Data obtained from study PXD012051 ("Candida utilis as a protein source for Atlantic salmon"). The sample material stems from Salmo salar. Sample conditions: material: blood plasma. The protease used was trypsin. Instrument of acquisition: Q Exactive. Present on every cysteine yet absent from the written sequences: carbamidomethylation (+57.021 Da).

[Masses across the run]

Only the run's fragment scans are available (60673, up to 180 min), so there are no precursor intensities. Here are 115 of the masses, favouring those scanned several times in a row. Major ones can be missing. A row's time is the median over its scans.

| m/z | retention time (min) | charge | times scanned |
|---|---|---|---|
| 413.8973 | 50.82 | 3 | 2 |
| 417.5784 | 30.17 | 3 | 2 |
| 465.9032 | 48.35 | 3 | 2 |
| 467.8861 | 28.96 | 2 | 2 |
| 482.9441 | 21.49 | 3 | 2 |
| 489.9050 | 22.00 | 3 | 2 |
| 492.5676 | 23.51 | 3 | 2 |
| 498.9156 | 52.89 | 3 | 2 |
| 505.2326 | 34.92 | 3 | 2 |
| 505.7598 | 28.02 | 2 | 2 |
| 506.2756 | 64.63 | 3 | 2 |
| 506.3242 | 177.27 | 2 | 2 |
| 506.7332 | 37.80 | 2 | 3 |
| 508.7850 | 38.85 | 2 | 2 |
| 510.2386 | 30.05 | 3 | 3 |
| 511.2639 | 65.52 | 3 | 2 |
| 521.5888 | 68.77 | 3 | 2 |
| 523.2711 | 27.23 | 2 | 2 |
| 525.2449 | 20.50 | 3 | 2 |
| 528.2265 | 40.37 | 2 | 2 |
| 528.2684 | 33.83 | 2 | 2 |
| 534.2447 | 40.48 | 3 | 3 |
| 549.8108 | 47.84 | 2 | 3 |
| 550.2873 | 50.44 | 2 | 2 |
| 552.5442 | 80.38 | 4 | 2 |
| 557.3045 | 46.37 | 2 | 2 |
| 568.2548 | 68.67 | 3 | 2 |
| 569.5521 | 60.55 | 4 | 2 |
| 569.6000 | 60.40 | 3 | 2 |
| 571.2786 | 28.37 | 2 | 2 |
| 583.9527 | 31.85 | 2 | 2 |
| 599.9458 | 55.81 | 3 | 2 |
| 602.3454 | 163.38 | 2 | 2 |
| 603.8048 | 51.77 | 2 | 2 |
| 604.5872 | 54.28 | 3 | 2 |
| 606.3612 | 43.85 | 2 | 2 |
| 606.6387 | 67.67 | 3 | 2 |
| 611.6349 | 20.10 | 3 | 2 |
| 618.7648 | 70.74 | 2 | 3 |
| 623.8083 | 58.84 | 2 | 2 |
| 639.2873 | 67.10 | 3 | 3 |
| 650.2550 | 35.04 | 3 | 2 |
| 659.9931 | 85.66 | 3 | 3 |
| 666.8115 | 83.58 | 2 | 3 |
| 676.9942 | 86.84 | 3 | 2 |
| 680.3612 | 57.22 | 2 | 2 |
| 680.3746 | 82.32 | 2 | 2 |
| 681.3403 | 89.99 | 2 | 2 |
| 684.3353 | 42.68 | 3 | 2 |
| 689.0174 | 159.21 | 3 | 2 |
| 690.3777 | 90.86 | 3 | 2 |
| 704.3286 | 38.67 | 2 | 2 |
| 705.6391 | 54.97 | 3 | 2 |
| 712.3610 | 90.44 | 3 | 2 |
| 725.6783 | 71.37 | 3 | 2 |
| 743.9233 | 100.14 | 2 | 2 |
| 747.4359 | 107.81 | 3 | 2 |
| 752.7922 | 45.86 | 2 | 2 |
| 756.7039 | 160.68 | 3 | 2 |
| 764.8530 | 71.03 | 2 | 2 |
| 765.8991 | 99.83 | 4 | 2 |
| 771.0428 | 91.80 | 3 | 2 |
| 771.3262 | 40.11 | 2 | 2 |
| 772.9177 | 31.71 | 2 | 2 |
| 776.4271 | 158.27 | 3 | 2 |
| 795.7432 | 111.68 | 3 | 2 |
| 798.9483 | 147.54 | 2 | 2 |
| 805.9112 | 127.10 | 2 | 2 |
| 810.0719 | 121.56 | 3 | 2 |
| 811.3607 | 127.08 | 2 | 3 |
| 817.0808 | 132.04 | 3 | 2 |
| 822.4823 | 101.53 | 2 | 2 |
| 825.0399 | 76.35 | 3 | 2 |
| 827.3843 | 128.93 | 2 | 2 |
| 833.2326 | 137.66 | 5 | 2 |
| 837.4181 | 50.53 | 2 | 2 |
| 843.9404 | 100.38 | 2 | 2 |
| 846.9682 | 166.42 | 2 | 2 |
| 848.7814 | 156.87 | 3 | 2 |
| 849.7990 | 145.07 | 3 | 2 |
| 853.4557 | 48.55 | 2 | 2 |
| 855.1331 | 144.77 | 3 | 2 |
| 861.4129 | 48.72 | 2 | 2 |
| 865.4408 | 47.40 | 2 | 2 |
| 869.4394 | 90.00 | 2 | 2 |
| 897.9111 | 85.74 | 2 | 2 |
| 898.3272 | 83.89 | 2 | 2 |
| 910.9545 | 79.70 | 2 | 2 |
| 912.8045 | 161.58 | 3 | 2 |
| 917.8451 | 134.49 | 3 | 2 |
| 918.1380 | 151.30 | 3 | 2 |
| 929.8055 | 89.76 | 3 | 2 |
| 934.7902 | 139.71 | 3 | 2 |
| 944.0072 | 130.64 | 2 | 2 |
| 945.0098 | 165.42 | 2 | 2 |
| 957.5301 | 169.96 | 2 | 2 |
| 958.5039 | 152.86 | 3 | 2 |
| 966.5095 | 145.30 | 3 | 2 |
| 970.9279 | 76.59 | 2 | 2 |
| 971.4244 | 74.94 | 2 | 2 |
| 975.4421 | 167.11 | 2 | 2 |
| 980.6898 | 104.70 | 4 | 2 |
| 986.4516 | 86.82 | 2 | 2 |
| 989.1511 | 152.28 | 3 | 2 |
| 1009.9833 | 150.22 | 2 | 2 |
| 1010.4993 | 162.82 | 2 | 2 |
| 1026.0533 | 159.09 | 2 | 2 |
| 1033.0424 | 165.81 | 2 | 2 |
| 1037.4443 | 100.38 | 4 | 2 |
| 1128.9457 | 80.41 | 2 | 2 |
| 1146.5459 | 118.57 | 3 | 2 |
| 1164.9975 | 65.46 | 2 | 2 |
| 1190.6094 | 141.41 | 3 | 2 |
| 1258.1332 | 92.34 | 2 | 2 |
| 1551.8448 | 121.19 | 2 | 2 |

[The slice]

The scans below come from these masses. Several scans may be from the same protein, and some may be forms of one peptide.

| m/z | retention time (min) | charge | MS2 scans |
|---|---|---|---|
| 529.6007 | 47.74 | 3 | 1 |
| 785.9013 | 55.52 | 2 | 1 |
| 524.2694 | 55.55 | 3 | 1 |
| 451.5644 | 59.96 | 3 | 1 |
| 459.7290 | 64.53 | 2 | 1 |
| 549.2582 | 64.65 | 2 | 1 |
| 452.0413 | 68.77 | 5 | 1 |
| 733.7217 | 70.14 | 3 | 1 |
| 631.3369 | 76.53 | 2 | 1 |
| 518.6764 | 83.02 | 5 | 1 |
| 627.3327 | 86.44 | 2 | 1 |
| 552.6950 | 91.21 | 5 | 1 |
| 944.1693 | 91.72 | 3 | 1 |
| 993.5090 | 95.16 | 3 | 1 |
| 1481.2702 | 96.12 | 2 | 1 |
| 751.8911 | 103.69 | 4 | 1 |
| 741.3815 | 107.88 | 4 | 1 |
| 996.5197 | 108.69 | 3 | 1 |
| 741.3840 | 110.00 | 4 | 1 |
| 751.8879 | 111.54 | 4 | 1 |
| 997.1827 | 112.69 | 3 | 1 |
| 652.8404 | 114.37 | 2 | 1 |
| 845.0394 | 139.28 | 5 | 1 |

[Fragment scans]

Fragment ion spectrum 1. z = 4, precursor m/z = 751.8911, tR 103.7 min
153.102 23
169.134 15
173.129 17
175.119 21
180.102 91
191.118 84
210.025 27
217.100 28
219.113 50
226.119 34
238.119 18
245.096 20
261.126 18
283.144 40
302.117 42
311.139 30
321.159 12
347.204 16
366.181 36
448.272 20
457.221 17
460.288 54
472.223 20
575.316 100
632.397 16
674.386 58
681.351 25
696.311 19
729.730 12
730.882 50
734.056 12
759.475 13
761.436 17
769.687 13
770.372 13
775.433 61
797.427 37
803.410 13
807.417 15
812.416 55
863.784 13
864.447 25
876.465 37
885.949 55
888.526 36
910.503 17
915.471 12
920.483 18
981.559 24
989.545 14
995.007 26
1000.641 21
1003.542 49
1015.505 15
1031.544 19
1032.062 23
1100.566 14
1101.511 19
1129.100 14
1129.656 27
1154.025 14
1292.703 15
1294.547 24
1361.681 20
Candidate peptides:
* [Carbamyl]-MAGLGLYGHYVRPHVGTYLDEAITSIK, 0.25
From: Apolipoprotein A-II (apoa2, A0A1S3N7Q2), if the peptide is right
What each peak is:
- y4+, 448.272
- y6+, 632.397
- y7+, 761.436
- y8+, 876.465
- y9+, 989.545
- y18++, 1031.544
- y23+++, 863.784
- y25+++, 920.483
- b9++, 472.223
- b12+, 1361.681

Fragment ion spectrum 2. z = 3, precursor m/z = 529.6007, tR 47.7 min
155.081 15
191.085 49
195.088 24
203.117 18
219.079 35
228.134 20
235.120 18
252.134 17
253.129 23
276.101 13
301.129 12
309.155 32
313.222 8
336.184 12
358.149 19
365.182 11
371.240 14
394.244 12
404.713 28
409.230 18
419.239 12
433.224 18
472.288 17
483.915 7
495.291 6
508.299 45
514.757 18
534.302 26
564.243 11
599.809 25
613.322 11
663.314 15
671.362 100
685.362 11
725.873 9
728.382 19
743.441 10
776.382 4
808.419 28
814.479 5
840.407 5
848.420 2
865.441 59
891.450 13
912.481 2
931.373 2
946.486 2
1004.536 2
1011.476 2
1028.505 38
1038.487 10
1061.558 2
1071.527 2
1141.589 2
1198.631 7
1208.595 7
Candidate peptides:
* M[Oxidation]AGLGLYGHYVRPH, 0.99
From: Apolipoprotein A-II (apoa2, A0A1S3N7Q2)
What each peak is:
- y2+, 253.129
- y3+, 409.230
- y4+, 508.299
- y5+, 671.362
- y5++, 336.184
- y6+, 808.419
- y6++, 404.713
- y7+, 865.441
- y7++, 433.224
- y8+, 1028.505
- y8++, 514.757
- y9+, 1141.589
- y10++, 599.809
- b2+, 219.079
- b3+, 276.101
- y2-H2O+, 235.120
- y7-NH3+, 848.420
- y8-NH3+, 1011.476
- b2-CH4SO+, 155.081
- b6-CH4SO+, 495.291
- a2+, 191.085
- int GH, 195.088
- int GLG, 228.134
- int HY, 301.129
- int YGH, 358.149
- int YVR, 419.239

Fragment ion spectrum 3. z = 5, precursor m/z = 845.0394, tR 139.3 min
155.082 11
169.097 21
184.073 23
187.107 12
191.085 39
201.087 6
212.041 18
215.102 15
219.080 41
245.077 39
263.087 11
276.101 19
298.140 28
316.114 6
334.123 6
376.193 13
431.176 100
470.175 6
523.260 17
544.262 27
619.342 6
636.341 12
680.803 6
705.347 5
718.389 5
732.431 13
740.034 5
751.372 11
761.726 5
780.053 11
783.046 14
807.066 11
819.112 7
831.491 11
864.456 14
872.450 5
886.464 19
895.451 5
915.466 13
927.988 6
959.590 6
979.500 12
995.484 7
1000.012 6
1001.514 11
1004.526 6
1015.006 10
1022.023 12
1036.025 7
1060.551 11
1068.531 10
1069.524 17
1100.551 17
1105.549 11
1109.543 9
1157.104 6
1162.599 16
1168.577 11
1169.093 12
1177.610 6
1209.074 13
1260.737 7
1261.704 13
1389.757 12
Candidate peptides:
* M[Oxidation]AGLGLYGHYVRPHVGTYLDEAITSIKVYLDKVLPAED as its M+1 isotope, 0.20
* M[Oxidation]AGLGLYGHYVR[Deamidated]PHVGTYLDEAITSIKVYLDKVLPAED, 0.10
From: Apolipoprotein A-II (apoa2, A0A1S3N7Q2), if the peptide is right
What each peak is, assuming the first:
- y2+, 263.087
- y3+, 334.123
- y4+, 431.176
- y5+, 544.262
- y10+, 1162.599
- y12+, 1389.757
- b2+, 219.080
- b3+, 276.101
- y2-H2O+, 245.077
- y3-H2O+, 316.114
- b2-CH4SO+, 155.082
- a2+, 191.085
- int PA, 169.097
- int EA, 201.087
- int PAE, 298.140

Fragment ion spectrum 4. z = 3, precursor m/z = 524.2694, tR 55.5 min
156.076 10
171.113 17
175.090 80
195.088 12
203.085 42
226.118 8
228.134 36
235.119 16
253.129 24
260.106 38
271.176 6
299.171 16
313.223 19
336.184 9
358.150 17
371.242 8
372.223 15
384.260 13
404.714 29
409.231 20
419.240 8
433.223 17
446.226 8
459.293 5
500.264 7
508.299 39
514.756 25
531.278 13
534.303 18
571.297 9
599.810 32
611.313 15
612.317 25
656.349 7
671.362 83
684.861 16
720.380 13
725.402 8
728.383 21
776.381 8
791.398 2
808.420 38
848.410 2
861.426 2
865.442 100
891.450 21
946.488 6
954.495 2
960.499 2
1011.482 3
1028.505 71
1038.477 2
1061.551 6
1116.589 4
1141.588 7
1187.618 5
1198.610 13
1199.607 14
Compared with scan 2, this peptide measures about 15.99 Da lighter. The peaks in common include scan 2's y6+, y6++, y7+, y7++, y8+, y8++, y9+ and y10++. Moved by the same mass: scan 2's b2+ to 203.085, b3+ to 260.106.
Candidate peptides:
* MAGLGLYGHYVRPH, 0.99
From: Apolipoprotein A-II (apoa2, A0A1S3N7Q2)
What each peak is:
- y1+, 156.076
- y2+, 253.129
- y3+, 409.231
- y4+, 508.299
- y5+, 671.362
- y5++, 336.184
- y6+, 808.420
- y6++, 404.714
- y7+, 865.442
- y7++, 433.223
- y8+, 1028.505
- y8++, 514.756
- y9+, 1141.588
- y9++, 571.297
- y10+, 1198.610
- y10++, 599.810
- y11++, 656.349
- y12++, 684.861
- y13++, 720.380
- b2+, 203.085
- b3+, 260.106
- y2-H2O+, 235.119
- y6-NH3+, 791.398
- y7-NH3+, 848.410
- y8-NH3+, 1011.482
- a2+, 175.090
- int GL, 171.113
- int GH, 195.088
- int GLG, 228.134
- int AGLG, 299.171
- int YGH, 358.150
- int YVR, 419.240
- y10+ iso1, 1199.607

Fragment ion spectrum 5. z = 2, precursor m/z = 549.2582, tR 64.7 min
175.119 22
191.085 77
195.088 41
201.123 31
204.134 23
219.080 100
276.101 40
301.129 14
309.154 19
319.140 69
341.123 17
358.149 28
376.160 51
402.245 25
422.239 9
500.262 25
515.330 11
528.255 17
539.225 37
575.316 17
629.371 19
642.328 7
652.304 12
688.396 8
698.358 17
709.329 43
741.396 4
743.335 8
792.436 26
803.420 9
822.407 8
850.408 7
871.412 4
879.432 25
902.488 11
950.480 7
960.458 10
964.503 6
Against scan 2, this peptide measures about 489.28 Da lighter. Recurring here: scan 2's b2+ and b3+. Shifted by that mass: scan 2's y6+ to 319.140 (y2+ here), y7+ to 376.160 (y3+ here), y8+ to 539.225 (y4+ here), y9+ to 652.304 (y5+ here).
Candidate peptides:
* M[Oxidation]AGLGLYGHY, 0.99
From: Apolipoprotein A-II (apoa2, A0A1S3N7Q2)
What each peak is:
- y2+, 319.140
- y3+, 376.160
- y4+, 539.225
- y5+, 652.304
- y6+, 709.329
- y7+, 822.407
- y8+, 879.432
- y9+, 950.480
- b2+, 219.080
- b3+, 276.101
- y2-H2O+, 301.129
- y3-H2O+, 358.149
- a2+, 191.085
- int GH, 195.088

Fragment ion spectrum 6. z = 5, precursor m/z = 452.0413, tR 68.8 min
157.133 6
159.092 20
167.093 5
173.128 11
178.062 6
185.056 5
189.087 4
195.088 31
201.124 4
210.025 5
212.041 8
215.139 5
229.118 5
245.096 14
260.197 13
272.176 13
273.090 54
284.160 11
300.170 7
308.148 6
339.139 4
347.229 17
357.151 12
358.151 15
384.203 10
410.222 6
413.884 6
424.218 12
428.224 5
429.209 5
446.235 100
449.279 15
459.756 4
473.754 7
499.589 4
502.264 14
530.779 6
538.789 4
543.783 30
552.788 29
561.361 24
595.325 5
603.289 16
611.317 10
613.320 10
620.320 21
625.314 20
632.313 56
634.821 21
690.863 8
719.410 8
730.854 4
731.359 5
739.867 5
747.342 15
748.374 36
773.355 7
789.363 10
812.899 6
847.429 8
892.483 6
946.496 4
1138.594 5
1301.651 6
Candidate peptides:
* GHYVRPHVGTYLDEAITSIK, 0.99
From: Apolipoprotein A-II (apoa2, A0A1S3N7Q2)
What each peak is:
- y2+, 260.197
- y3+, 347.229
- y5+, 561.361
- b2+, 195.088
- b3+, 358.151
- b5+, 613.320
- b7+, 847.429
- b7++, 424.218
- b8+, 946.496
- b8++, 473.754
- b9++, 502.264
- b10++, 552.788
- b12++, 690.863
- b13++, 748.374
- b14++, 812.899
- y5-H2O++, 272.176
- b10-H2O++, 543.783
- b11-H2O++, 625.314
- b13-NH3++, 739.867
- a2+, 167.093

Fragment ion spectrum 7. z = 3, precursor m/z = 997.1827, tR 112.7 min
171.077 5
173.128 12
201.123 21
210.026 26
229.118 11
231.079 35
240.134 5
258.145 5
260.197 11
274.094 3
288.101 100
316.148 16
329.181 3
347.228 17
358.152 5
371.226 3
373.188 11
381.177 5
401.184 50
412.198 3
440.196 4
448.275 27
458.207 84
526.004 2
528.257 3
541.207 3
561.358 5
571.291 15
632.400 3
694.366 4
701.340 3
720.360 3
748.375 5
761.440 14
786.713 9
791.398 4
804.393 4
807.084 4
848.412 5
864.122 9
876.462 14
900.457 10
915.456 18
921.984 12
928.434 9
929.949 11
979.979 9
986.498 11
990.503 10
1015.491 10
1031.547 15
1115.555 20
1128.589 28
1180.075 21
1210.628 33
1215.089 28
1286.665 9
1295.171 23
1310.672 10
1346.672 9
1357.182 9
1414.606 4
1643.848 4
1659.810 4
Relative to scan 6, the neutral mass is about 733.36 Da heavier. Recurring here: that scan's y2+, y3+ and y5+. Moved by the same mass: that scan's b2+ to 928.434 (b9+ here), b5+ to 1346.672 (b12+ here).
Candidate peptides:
* [Formyl]-MAGLGLYGHYVRPHVGTYLDEAITSIK, 0.90
From: Apolipoprotein A-II (apoa2, A0A1S3N7Q2)
What each peak is:
- y2+, 260.197
- y3+, 347.228
- y4+, 448.275
- y5+, 561.358
- y6+, 632.400
- y7+, 761.440
- y8+, 876.462
- y12+, 1310.672
- y15+, 1643.848
- y18++, 1031.547
- y20++, 1128.589
- y23++, 1295.171
- b2+, 231.079
- b3+, 288.101
- b4+, 401.184
- b5+, 458.207
- b6+, 571.291
- b9+, 928.434
- b12+, 1346.672
- b22++, 1215.089
- y23-NH3++, 1286.665
- b5-H2O+, 440.196
- a4+, 373.188
- int SI-CO, 173.128
- int SI, 201.123
- int LD, 229.118
- int VGT-H2O, 240.134
- int VGT, 258.145
- int YGH, 358.152

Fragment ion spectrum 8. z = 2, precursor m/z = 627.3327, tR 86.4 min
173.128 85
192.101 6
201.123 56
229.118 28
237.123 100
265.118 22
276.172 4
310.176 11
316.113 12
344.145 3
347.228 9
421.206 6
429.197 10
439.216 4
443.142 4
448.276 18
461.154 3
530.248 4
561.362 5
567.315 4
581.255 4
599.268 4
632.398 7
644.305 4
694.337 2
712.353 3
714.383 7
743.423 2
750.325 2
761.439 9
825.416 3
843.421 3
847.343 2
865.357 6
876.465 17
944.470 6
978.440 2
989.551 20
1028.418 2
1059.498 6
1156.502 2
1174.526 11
Compared with scan 7, this peptide measures about 1735.88 Da lighter. Shared peaks include that scan's y3+, y4+, y5+, y6+, y7+ and y8+.
Candidate peptides:
* TYLDEAITSIK, 0.99
From: Apolipoprotein A-II (apoa2, A0A1S3N7Q2)
What each peak is:
- y3+, 347.228
- y4+, 448.276
- y5+, 561.362
- y6+, 632.398
- y7+, 761.439
- y8+, 876.465
- y9+, 989.551
- b2+, 265.118
- y7-H2O+, 743.423
- a2+, 237.123
- int SI-CO, 173.128
- int SI, 201.123
- int LD, 229.118
- int DEA, 316.113
- int LDEA, 429.197

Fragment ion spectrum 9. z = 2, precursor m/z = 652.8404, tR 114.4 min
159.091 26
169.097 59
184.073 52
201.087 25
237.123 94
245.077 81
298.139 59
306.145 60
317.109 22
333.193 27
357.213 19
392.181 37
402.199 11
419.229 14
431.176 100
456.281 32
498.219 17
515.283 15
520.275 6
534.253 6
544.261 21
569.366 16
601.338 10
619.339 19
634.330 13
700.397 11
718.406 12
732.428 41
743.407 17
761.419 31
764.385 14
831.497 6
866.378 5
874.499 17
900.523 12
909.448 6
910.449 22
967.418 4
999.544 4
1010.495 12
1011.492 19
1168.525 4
Candidate peptides:
* [Carbamyl]-VYLDKVLPAED, 0.90
From: Apolipoprotein A-II (apoa2, A0A1S3N7Q2)
What each peak is:
- y4+, 431.176
- y5+, 544.261
- y9+, 999.544
- b2+, 306.145
- b3+, 419.229
- b4+, 534.253
- b6+, 761.419
- b7+, 874.499
- y2-H2O+, 245.077
- b6-H2O+, 743.407
- int PAE, 298.139
- int LDK, 357.213
- int YLD, 392.181
- int LDKV, 456.281
- int YLDK, 520.275

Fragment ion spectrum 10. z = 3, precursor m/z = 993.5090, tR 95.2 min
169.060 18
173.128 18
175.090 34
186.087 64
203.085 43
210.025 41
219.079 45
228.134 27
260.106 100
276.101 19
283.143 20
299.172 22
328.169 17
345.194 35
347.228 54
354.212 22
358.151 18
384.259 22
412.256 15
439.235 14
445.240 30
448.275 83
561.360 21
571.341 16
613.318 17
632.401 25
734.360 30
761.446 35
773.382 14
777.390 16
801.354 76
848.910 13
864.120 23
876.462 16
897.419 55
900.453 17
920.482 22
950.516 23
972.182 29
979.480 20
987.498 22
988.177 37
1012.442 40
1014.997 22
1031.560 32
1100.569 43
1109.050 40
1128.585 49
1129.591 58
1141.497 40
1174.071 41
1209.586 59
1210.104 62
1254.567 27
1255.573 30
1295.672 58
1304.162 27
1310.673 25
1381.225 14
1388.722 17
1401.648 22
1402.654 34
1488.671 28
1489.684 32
Candidate peptides:
* M[Oxidation]AGLGLYGHYVRPHVGTYLDEAITSIK as its M+1 isotope, 0.30
From: Apolipoprotein A-II (apoa2, A0A1S3N7Q2), if the peptide is right
What each peak is:
- y3+, 347.228
- y4+, 448.275
- y5+, 561.360
- y6+, 632.401
- y7+, 761.446
- y8+, 876.462
- y12+, 1310.673
- y18++, 1031.560
- y20++, 1128.585
- y21++, 1210.104
- y25+++, 920.482
- b2+, 219.079
- b3+, 276.101
- b20++, 1109.050
- precursor-NH3+++, 987.498
- int GLG, 228.134
- int AGLG, 299.172
- int YGH, 358.151

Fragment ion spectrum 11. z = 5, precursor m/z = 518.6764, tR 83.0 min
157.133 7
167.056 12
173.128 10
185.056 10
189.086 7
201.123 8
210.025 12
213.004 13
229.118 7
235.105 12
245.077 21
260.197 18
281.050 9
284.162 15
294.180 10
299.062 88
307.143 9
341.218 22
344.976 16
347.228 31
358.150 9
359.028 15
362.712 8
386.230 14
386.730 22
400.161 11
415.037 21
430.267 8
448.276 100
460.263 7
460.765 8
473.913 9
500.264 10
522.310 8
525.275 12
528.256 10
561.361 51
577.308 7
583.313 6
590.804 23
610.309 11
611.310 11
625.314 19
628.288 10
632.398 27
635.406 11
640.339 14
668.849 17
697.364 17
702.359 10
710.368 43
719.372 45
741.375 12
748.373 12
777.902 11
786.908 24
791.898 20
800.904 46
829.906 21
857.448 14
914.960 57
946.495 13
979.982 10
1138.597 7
Relative to scan 6, this peptide measures about 333.18 Da heavier. The peaks in common include that scan's y2+, y3+ and y5+. Moved by the same mass, divided by the ion's charge: that scan's b2+ to 528.256 (b5+ here), b5+ to 946.495 (b8+ here), b7++ to 590.804 (b10++ here), b8++ to 640.339 (b11++ here), b9++ to 668.849 (b12++ here).
Candidate peptides:
* GLYGHYVRPHVGTYLDEAITSIK, 0.99
From: Apolipoprotein A-II (apoa2, A0A1S3N7Q2)
What each peak is:
- y2+, 260.197
- y3+, 347.228
- y4+, 448.276
- y5+, 561.361
- y6+, 632.398
- b5+, 528.256
- b8+, 946.495
- b10++, 590.804
- b11++, 640.339
- b12++, 668.849
- b13++, 719.372
- b14++, 800.904
- b15++, 857.448
- b16++, 914.960
- b16+++, 610.309
- b20+++, 748.373
- y4-H2O+, 430.267
- b13-H2O++, 710.368
- b14-H2O++, 791.898
- a5+, 500.264
- int SI-CO, 173.128
- int TS, 189.086
- int SI, 201.123
- int LD, 229.118
- int DE, 245.077
- int YGH, 358.150

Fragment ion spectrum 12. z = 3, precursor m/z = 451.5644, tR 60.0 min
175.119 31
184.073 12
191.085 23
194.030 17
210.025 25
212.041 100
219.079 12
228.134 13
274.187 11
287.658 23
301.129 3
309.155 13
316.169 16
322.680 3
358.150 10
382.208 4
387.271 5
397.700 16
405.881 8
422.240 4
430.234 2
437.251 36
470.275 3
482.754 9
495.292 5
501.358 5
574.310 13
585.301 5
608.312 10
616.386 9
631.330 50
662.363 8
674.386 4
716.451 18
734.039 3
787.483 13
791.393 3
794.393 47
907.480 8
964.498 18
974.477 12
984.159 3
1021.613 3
Against scan 2, the neutral mass is about 234.11 Da lighter. The peaks in common include that scan's b2+. Shifted by that mass, divided by the ion's charge: that scan's y3+ to 175.119 (y1+ here), y4+ to 274.187 (y2+ here), y5+ to 437.251 (y3+ here), y6+ to 574.310 (y4+ here), y6++ to 287.658 (y4++ here).
Candidate peptides:
* M[Oxidation]AGLGLYGHYVR, 0.99
From: Apolipoprotein A-II (apoa2, A0A1S3N7Q2)
What each peak is:
- y1+, 175.119
- y2+, 274.187
- y3+, 437.251
- y4+, 574.310
- y4++, 287.658
- y5+, 631.330
- y5++, 316.169
- y6+, 794.393
- y6++, 397.700
- y7+, 907.480
- y8+, 964.498
- y8++, 482.754
- b2+, 219.079
- b5-CH4SO+, 382.208
- b6-CH4SO+, 495.292
- a2+, 191.085
- precursor-CH4SO+++, 430.234
- int GLG, 228.134
- int HY, 301.129
- int YGH, 358.150

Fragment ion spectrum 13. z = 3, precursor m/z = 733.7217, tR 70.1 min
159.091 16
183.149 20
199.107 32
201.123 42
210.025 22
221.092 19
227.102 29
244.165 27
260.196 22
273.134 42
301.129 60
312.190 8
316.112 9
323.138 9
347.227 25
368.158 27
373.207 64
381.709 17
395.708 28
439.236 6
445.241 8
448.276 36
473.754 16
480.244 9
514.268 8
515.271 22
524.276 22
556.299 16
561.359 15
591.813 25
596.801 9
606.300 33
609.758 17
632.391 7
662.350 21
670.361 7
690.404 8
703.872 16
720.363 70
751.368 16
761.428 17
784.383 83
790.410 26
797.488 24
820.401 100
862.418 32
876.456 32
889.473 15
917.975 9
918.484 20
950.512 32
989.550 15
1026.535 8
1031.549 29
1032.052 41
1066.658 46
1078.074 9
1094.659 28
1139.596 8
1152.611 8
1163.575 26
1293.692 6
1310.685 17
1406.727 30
Compared with scan 6, the neutral mass is about 57.03 Da lighter. Shared peaks include scan 6's y2+, y3+ and y5+. Shifted by that mass, divided by the ion's charge: that scan's b3+ to 301.129 (b2+ here), b5+ to 556.299 (b4+ here), b7+ to 790.410 (b6+ here), b7++ to 395.708 (b6++ here), b8+ to 889.473 (b7+ here).
Candidate peptides:
* HYVRPHVGTYLDEAITSIK, 0.99
From: Apolipoprotein A-II (apoa2, A0A1S3N7Q2)
What each peak is:
- y2+, 260.196
- y3+, 347.227
- y4+, 448.276
- y5+, 561.359
- y6+, 632.391
- y8+, 876.456
- y9+, 989.550
- y10+, 1152.611
- y12+, 1310.685
- y18++, 1031.549
- b2+, 301.129
- b4+, 556.299
- b6+, 790.410
- b6++, 395.708
- b7+, 889.473
- b7++, 445.241
- b8++, 473.754
- b9++, 524.276
- b11++, 662.350
- b13++, 784.383
- b9-H2O++, 515.271
- b10-H2O++, 596.801
- a2+, 273.134
- int DEA, 316.112
- int AITS, 373.207
- y18++ iso1, 1032.052

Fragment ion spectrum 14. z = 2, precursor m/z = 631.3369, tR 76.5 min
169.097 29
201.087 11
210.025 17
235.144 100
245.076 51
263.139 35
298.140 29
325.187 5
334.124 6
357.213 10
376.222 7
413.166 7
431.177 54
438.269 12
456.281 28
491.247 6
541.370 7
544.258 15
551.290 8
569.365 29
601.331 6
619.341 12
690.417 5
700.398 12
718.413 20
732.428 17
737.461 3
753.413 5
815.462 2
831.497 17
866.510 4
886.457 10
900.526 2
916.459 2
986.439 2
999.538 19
Compared with scan 9, the neutral mass is about 43.01 Da lighter. Recurring here: that scan's y4+, y5+ and y9+. Shifted by that mass: scan 9's b2+ to 263.139, b3+ to 376.222, b4+ to 491.247, b6+ to 718.413, b7+ to 831.497.
Candidate peptides:
* VYLDKVLPAED, 0.99
From: Apolipoprotein A-II (apoa2, A0A1S3N7Q2)
What each peak is:
- y3+, 334.124
- y4+, 431.177
- y5+, 544.258
- y8+, 886.457
- y9+, 999.538
- b2+, 263.139
- b3+, 376.222
- b4+, 491.247
- b5+, 619.341
- b6+, 718.413
- b7+, 831.497
- y2-H2O+, 245.076
- y4-H2O+, 413.166
- y7-H2O+, 753.413
- b5-H2O+, 601.331
- b6-H2O+, 700.398
- a2+, 235.144
- a6+, 690.417
- int PA, 169.097
- int AE, 201.087
- int PAE, 298.140
- int LDK, 357.213
- int LDKV, 456.281

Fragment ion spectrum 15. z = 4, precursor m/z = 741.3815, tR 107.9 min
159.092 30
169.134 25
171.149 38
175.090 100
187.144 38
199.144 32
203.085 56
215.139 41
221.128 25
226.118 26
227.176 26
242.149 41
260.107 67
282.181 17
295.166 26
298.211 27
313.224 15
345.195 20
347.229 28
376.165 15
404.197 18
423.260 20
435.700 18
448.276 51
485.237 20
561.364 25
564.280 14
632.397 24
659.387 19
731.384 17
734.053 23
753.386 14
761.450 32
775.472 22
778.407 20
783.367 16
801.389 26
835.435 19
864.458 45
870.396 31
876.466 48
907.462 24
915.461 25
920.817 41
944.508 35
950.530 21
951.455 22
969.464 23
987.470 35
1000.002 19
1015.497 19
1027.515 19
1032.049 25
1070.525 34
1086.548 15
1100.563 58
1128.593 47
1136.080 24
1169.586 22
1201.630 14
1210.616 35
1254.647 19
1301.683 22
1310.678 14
Relative to scan 7, the neutral mass is about 27.03 Da lighter. The peaks in common include scan 7's y3+, y4+, y5+, y6+, y7+, y8+ and y12+.
Candidate peptides:
* MAGLGLYGHYVR[Deamidated]PHVGTYLDEAITSIK, 0.65
* MAGLGLYGHYVRPHVGTYLDEAITSIK as its M+1 isotope, 0.05
From: Apolipoprotein A-II (apoa2, A0A1S3N7Q2), if the peptide is right
What each peak is, assuming the first:
- y3+, 347.229
- y4+, 448.276
- y5+, 561.364
- y6+, 632.397
- y7+, 761.450
- y8+, 876.466
- y12+, 1310.678
- y18++, 1032.049
- y19++, 1100.563
- y19+++, 734.053
- y21++, 1210.616
- y25+++, 920.817
- y26+++, 944.508
- b2+, 203.085
- b3+, 260.107
- b22+++, 801.389
- y21-H2O++, 1201.630
- a2+, 175.090
- int IT-CO, 187.144
- int IT, 215.139
- int AGL, 242.149

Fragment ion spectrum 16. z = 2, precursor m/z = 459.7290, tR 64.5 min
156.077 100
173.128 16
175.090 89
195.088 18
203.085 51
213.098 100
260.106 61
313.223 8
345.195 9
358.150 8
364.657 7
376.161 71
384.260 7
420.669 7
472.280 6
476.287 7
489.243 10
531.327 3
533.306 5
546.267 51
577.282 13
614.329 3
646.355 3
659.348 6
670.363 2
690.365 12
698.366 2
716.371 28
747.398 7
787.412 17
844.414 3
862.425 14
Relative to scan 4, this peptide measures about 652.34 Da lighter. Shared peaks include scan 4's b2+, b3+ and y1+. Shifted by that mass: scan 4's y7+ to 213.098 (y2+ here), y8+ to 376.161 (y3+ here), y9+ to 489.243 (y4+ here), y10+ to 546.267 (y5+ here).
Candidate peptides:
* MAGLGLYGH, 0.99
From: Apolipoprotein A-II (apoa2, A0A1S3N7Q2)
What each peak is:
- y1+, 156.077
- y2+, 213.098
- y3+, 376.161
- y4+, 489.243
- y5+, 546.267
- y6+, 659.348
- y7+, 716.371
- y8+, 787.412
- b2+, 203.085
- b3+, 260.106
- y2-H2O+, 195.088
- y3-H2O+, 358.150
- a2+, 175.090

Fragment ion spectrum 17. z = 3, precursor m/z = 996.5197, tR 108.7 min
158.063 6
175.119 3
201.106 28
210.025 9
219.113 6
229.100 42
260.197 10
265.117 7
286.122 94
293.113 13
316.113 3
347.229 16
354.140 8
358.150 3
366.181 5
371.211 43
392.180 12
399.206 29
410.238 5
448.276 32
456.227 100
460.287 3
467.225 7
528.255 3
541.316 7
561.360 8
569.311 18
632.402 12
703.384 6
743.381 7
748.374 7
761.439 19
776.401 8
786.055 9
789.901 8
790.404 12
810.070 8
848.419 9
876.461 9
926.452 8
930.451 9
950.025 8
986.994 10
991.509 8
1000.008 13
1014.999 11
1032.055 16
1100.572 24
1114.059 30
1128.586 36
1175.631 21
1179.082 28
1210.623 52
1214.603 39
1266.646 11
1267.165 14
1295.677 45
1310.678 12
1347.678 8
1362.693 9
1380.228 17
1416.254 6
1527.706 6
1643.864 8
Relative to scan 7, this peptide measures about 1.99 Da lighter. The peaks in common include that scan's y4+, y5+, y6+, y7+, y8+, y12+, y15+ and y20++. Moved by the same mass: that scan's b4+ to 399.206, b5+ to 456.227, b6+ to 569.311, b9+ to 926.452.
Candidate peptides:
* [Delta:H(2)C(2)]-MAGLGLYGHYVRPHVGTYLDEAITSIK, 0.90
From: Apolipoprotein A-II (apoa2, A0A1S3N7Q2)
What each peak is:
- y2+, 260.197
- y3+, 347.229
- y4+, 448.276
- y5+, 561.360
- y6+, 632.402
- y7+, 761.439
- y8+, 876.461
- y12+, 1310.678
- y15+, 1643.864
- y17++, 950.025
- y20++, 1128.586
- y25++, 1380.228
- b1+, 158.063
- b2+, 229.100
- b3+, 286.122
- b4+, 399.206
- b5+, 456.227
- b6+, 569.311
- b9+, 926.452
- b14++, 789.901
- b18++, 1000.008
- b20++, 1114.059
- a2+, 201.106
- a4+, 371.211
- a6+, 541.316
- int TY, 265.117
- int DEA, 316.113
- int YGH, 358.150
- int YLD, 392.180
- b14++ iso1, 790.404

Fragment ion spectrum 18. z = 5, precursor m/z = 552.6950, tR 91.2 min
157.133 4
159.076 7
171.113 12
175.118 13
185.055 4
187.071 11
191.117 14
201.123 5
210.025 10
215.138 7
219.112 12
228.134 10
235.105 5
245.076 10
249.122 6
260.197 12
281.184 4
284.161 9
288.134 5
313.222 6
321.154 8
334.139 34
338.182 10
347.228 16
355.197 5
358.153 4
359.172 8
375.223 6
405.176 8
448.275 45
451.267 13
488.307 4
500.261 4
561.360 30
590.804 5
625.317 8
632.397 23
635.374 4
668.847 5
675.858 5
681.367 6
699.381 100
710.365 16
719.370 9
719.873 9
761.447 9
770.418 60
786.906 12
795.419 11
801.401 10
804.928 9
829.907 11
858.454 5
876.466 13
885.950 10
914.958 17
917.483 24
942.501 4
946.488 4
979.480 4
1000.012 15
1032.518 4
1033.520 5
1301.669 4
Against scan 11, the neutral mass is about 170.09 Da heavier. The peaks in common include scan 11's y2+, y3+, y4+, y5+ and y6+. Moved by the same mass, divided by the ion's charge: scan 11's b10++ to 675.858 (b12++ here), b14++ to 885.950 (b16++ here), b15++ to 942.501 (b17++ here), b16++ to 1000.012 (b18++ here).
Candidate peptides:
* GLGLYGHYVRPHVGTYLDEAITSIK, 0.90
From: Apolipoprotein A-II (apoa2, A0A1S3N7Q2)
What each peak is:
- y2+, 260.197
- y3+, 347.228
- y4+, 448.275
- y5+, 561.360
- y5++, 281.184
- y6+, 632.397
- y8+, 876.466
- b2+, 171.113
- b3+, 228.134
- b12++, 675.858
- b16++, 885.950
- b17++, 942.501
- b18++, 1000.012
- y8-H2O+, 858.454
- b15-H2O++, 795.419
- int YGH, 358.153

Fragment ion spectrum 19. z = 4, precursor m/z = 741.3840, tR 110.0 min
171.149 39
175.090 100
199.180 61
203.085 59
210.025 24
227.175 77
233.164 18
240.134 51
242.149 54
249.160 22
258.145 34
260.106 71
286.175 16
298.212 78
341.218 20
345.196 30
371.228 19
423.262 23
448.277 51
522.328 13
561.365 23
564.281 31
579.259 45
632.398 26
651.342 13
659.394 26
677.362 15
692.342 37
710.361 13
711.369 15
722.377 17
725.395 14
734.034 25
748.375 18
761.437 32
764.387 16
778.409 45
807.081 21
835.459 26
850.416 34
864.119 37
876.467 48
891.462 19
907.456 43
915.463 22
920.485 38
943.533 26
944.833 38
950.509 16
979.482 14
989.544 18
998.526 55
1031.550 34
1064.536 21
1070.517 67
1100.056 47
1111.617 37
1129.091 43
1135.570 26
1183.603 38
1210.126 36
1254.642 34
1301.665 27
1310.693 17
Candidate peptides:
* MAGLGLYGHYVRPHVGTYLDEAITSIK as its M+1 isotope, 0.30
From: Apolipoprotein A-II (apoa2, A0A1S3N7Q2), if the peptide is right
What each peak is:
- y4+, 448.277
- y5+, 561.365
- y6+, 632.398
- y7+, 761.437
- y8+, 876.467
- y9+, 989.544
- y12+, 1310.693
- y18++, 1031.550
- y21++, 1210.126
- y21+++, 807.081
- y25+++, 920.485
- b2+, 203.085
- b3+, 260.106
- y10-NH3+, 1135.570
- b12-NH3+, 1301.665
- a2+, 175.090
- int VGT-H2O, 240.134
- int AGL, 242.149
- int VGT, 258.145
- int AIT, 286.175
- int GLGL, 341.218

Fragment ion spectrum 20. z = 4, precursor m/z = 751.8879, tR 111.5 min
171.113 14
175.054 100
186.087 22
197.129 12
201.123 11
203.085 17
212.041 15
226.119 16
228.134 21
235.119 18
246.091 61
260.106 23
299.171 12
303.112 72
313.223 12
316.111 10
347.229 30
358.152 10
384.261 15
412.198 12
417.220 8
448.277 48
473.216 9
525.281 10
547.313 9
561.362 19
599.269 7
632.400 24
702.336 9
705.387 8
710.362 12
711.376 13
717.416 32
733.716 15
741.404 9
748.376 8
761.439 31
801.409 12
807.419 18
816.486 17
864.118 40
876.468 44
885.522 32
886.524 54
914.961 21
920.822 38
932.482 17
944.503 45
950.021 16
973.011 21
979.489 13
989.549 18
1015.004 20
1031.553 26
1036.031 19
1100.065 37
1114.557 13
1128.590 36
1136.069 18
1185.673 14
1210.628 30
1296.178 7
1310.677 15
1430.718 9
Relative to scan 7, this peptide measures about 15.00 Da heavier. Recurring here: scan 7's y4+, y5+, y6+, y7+, y8+, y12+, y18++ and y20++.
Candidate peptides:
* [Carbamyl]-MAGLGLYGHYVRPHVGTYLDEAITSIK, 0.90
From: Apolipoprotein A-II (apoa2, A0A1S3N7Q2)
What each peak is:
- y3+, 347.229
- y4+, 448.277
- y5+, 561.362
- y6+, 632.400
- y7+, 761.439
- y8+, 876.468
- y9+, 989.549
- y12+, 1310.677
- y13++, 705.387
- y17++, 950.021
- y18++, 1031.553
- y19+++, 733.716
- y20++, 1128.590
- b1+, 175.054
- b2+, 246.091
- b3+, 303.112
- b5+, 473.216
- b19+++, 710.362
- int GL, 171.113
- int SI, 201.123
- int GLG, 228.134
- int PH, 235.119
- int AGLG, 299.171
- int DEA, 316.111
- int YGH, 358.152

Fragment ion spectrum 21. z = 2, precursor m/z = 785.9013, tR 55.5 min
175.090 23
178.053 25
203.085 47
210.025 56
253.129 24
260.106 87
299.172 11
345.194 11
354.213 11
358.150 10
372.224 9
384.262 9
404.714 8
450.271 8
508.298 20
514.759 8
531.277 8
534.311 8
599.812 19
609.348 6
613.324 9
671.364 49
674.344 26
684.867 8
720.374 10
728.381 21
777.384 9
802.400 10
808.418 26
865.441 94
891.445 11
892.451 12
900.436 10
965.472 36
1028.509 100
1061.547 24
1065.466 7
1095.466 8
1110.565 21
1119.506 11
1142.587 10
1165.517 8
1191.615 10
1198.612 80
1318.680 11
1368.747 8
Same neutral mass as scan 4, at another charge and at about the same time. Shared peaks include scan 4's y6+, y7+, y8+, y8++, y10+, y10++, y12++ and y13++.
Candidate peptides:
* MAGLGLYGHYVRPH, 0.99
From: Apolipoprotein A-II (apoa2, A0A1S3N7Q2)
What each peak is:
- y2+, 253.129
- y4+, 508.298
- y5+, 671.364
- y6+, 808.418
- y7+, 865.441
- y8+, 1028.509
- y8++, 514.759
- y10+, 1198.612
- y10++, 599.812
- y12++, 684.867
- y13++, 720.374
- b2+, 203.085
- b3+, 260.106
- b9+, 900.436
- b12+, 1318.680
- a2+, 175.090
- precursor-NH3++, 777.384
- int AGLG, 299.172
- int YGH, 358.150

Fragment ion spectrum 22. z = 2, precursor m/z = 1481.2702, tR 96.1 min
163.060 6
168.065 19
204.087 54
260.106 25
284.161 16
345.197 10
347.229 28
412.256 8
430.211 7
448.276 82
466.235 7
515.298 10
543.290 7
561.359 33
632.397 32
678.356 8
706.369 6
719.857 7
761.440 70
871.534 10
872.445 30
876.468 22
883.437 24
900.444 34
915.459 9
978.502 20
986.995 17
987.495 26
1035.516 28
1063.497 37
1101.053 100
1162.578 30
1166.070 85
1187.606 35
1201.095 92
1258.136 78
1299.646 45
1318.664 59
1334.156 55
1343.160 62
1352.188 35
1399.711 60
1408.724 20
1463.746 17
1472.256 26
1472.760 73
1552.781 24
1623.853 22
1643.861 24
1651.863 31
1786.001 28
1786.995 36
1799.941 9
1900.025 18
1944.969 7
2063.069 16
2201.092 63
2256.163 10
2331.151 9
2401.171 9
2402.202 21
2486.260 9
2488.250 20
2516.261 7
Compared with scan 17, the neutral mass is about 26.01 Da lighter. The peaks in common include that scan's y3+, y4+, y5+, y6+, y7+, y8+ and y15+. Moved by the same mass, divided by the ion's charge: scan 17's b3+ to 260.106, b5+ to 430.211, b6+ to 543.290, b9+ to 900.444, b18++ to 986.995.
Candidate peptides:
* MAGLGLYGHYVRPHVGTYLDEAITSIK, 0.99
From: Apolipoprotein A-II (apoa2, A0A1S3N7Q2)
What each peak is:
- y3+, 347.229
- y4+, 448.276
- y5+, 561.359
- y6+, 632.397
- y7+, 761.440
- y8+, 876.468
- y15+, 1643.861
- y16+, 1799.941
- y20+, 2256.163
- b3+, 260.106
- b5+, 430.211
- b6+, 543.290
- b9+, 900.444
- b10+, 1063.497
- b11+, 1162.578
- b12+, 1318.664
- b14+, 1552.781
- b15+, 1651.863
- b18++, 986.995
- b20+, 2201.092
- b20++, 1101.053
- b22+, 2401.171
- b22++, 1201.095
- y21-NH3+, 2402.202
- y22-NH3++, 1258.136
- b24-NH3++, 1299.646
- b25-NH3++, 1343.160
- b26-NH3++, 1399.711
- a6+, 515.298
- a9+, 872.445
- a15+, 1623.853
- precursor-H2O++, 1472.256
- precursor-NH3++, 1472.760
- b18++ iso1, 987.495

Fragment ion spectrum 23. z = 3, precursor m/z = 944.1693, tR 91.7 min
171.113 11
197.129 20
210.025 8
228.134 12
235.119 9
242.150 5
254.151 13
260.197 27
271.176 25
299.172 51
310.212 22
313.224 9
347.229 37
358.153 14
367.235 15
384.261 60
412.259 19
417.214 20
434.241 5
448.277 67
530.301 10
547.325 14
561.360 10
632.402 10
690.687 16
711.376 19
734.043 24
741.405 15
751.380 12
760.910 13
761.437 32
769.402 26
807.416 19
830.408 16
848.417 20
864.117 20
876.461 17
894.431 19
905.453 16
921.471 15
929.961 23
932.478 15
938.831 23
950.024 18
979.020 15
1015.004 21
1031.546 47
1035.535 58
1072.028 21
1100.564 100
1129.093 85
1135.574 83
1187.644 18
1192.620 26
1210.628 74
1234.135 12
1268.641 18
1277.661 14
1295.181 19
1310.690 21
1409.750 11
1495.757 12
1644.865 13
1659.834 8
Compared with scan 18, this peptide measures about 71.05 Da heavier. Recurring here: scan 18's y2+, y3+, y4+, y5+, y6+ and y8+. Moved by the same mass, divided by the ion's charge: scan 18's b12++ to 711.376 (b13++ here), b16++ to 921.471 (b17++ here), b18++ to 1035.535 (b19++ here).
Candidate peptides:
* AGLGLYGHYVRPHVGTYLDEAITSIK, 0.99
From: Apolipoprotein A-II (apoa2, A0A1S3N7Q2)
What each peak is:
- y2+, 260.197
- y3+, 347.229
- y4+, 448.277
- y5+, 561.360
- y6+, 632.402
- y7+, 761.437
- y8+, 876.461
- y12+, 1310.690
- y13+, 1409.750
- y17++, 950.024
- y23++, 1295.181
- b3+, 242.150
- b4+, 299.172
- b5+, 412.259
- b8+, 769.402
- b10+, 1031.546
- b11+, 1187.644
- b13++, 711.376
- b14++, 760.910
- b17++, 921.471
- b19++, 1035.535
- b21++, 1135.574
- b8-H2O+, 751.380
- b23-NH3++, 1234.135
- a4+, 271.176
- a5+, 384.261
- a8+, 741.405
- int GL, 171.113
- int GLG, 228.134
- int PH, 235.119
- int YGH, 358.153

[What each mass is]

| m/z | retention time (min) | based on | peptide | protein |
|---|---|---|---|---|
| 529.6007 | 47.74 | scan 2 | M[Oxidation]AGLGLYGHYVRPH | apoa2 |
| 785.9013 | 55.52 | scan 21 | MAGLGLYGHYVRPH | apoa2 |
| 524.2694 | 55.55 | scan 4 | MAGLGLYGHYVRPH | apoa2 |
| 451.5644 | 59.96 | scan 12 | M[Oxidation]AGLGLYGHYVR | apoa2 |
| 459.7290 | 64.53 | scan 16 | MAGLGLYGH | apoa2 |
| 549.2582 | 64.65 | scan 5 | M[Oxidation]AGLGLYGHY | apoa2 |
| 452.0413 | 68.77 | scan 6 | GHYVRPHVGTYLDEAITSIK | apoa2 |
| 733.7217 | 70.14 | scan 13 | HYVRPHVGTYLDEAITSIK | apoa2 |
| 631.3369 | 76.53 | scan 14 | VYLDKVLPAED | apoa2 |
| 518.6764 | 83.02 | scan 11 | GLYGHYVRPHVGTYLDEAITSIK | apoa2 |
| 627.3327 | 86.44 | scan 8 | TYLDEAITSIK | apoa2 |
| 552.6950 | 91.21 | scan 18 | GLGLYGHYVRPHVGTYLDEAITSIK | apoa2 |
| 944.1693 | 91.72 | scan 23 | AGLGLYGHYVRPHVGTYLDEAITSIK | apoa2 |
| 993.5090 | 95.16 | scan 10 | M[Oxidation]AGLGLYGHYVRPHVGTYLDEAITSIK as its M+1 isotope (only a guess) | apoa2, if the peptide is right |
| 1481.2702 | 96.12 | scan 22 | MAGLGLYGHYVRPHVGTYLDEAITSIK | apoa2 |
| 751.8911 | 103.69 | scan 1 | [Carbamyl]-MAGLGLYGHYVRPHVGTYLDEAITSIK (only a guess) | apoa2, if the peptide is right |
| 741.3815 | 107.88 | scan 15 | MAGLGLYGHYVR[Deamidated]PHVGTYLDEAITSIK (uncertain) | apoa2, if the peptide is right |
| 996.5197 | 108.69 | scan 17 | [Delta:H(2)C(2)]-MAGLGLYGHYVRPHVGTYLDEAITSIK | apoa2 |
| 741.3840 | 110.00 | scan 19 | MAGLGLYGHYVRPHVGTYLDEAITSIK as its M+1 isotope (only a guess) | apoa2, if the peptide is right |
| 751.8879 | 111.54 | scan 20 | [Carbamyl]-MAGLGLYGHYVRPHVGTYLDEAITSIK | apoa2 |
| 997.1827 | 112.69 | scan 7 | [Formyl]-MAGLGLYGHYVRPHVGTYLDEAITSIK | apoa2 |
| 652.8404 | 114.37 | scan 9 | [Carbamyl]-VYLDKVLPAED | apoa2 |
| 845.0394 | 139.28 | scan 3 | M[Oxidation]AGLGLYGHYVRPHVGTYLDEAITSIKVYLDKVLPAED as its M+1 isotope (only a guess) | apoa2, if the peptide is right |

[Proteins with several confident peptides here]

- Scans 2, 4, 5, 6, 7, 8, 9, 11, 12, 13, 14, 16, 17, 18, 20, 21, 22 and 23: 12 peptides of Apolipoprotein A-II (apoa2, A0A1S3N7Q2). These scans cover residues 106-143 of its 143 residues. Scans 1, 3, 10, 15 and 19 may belong here too.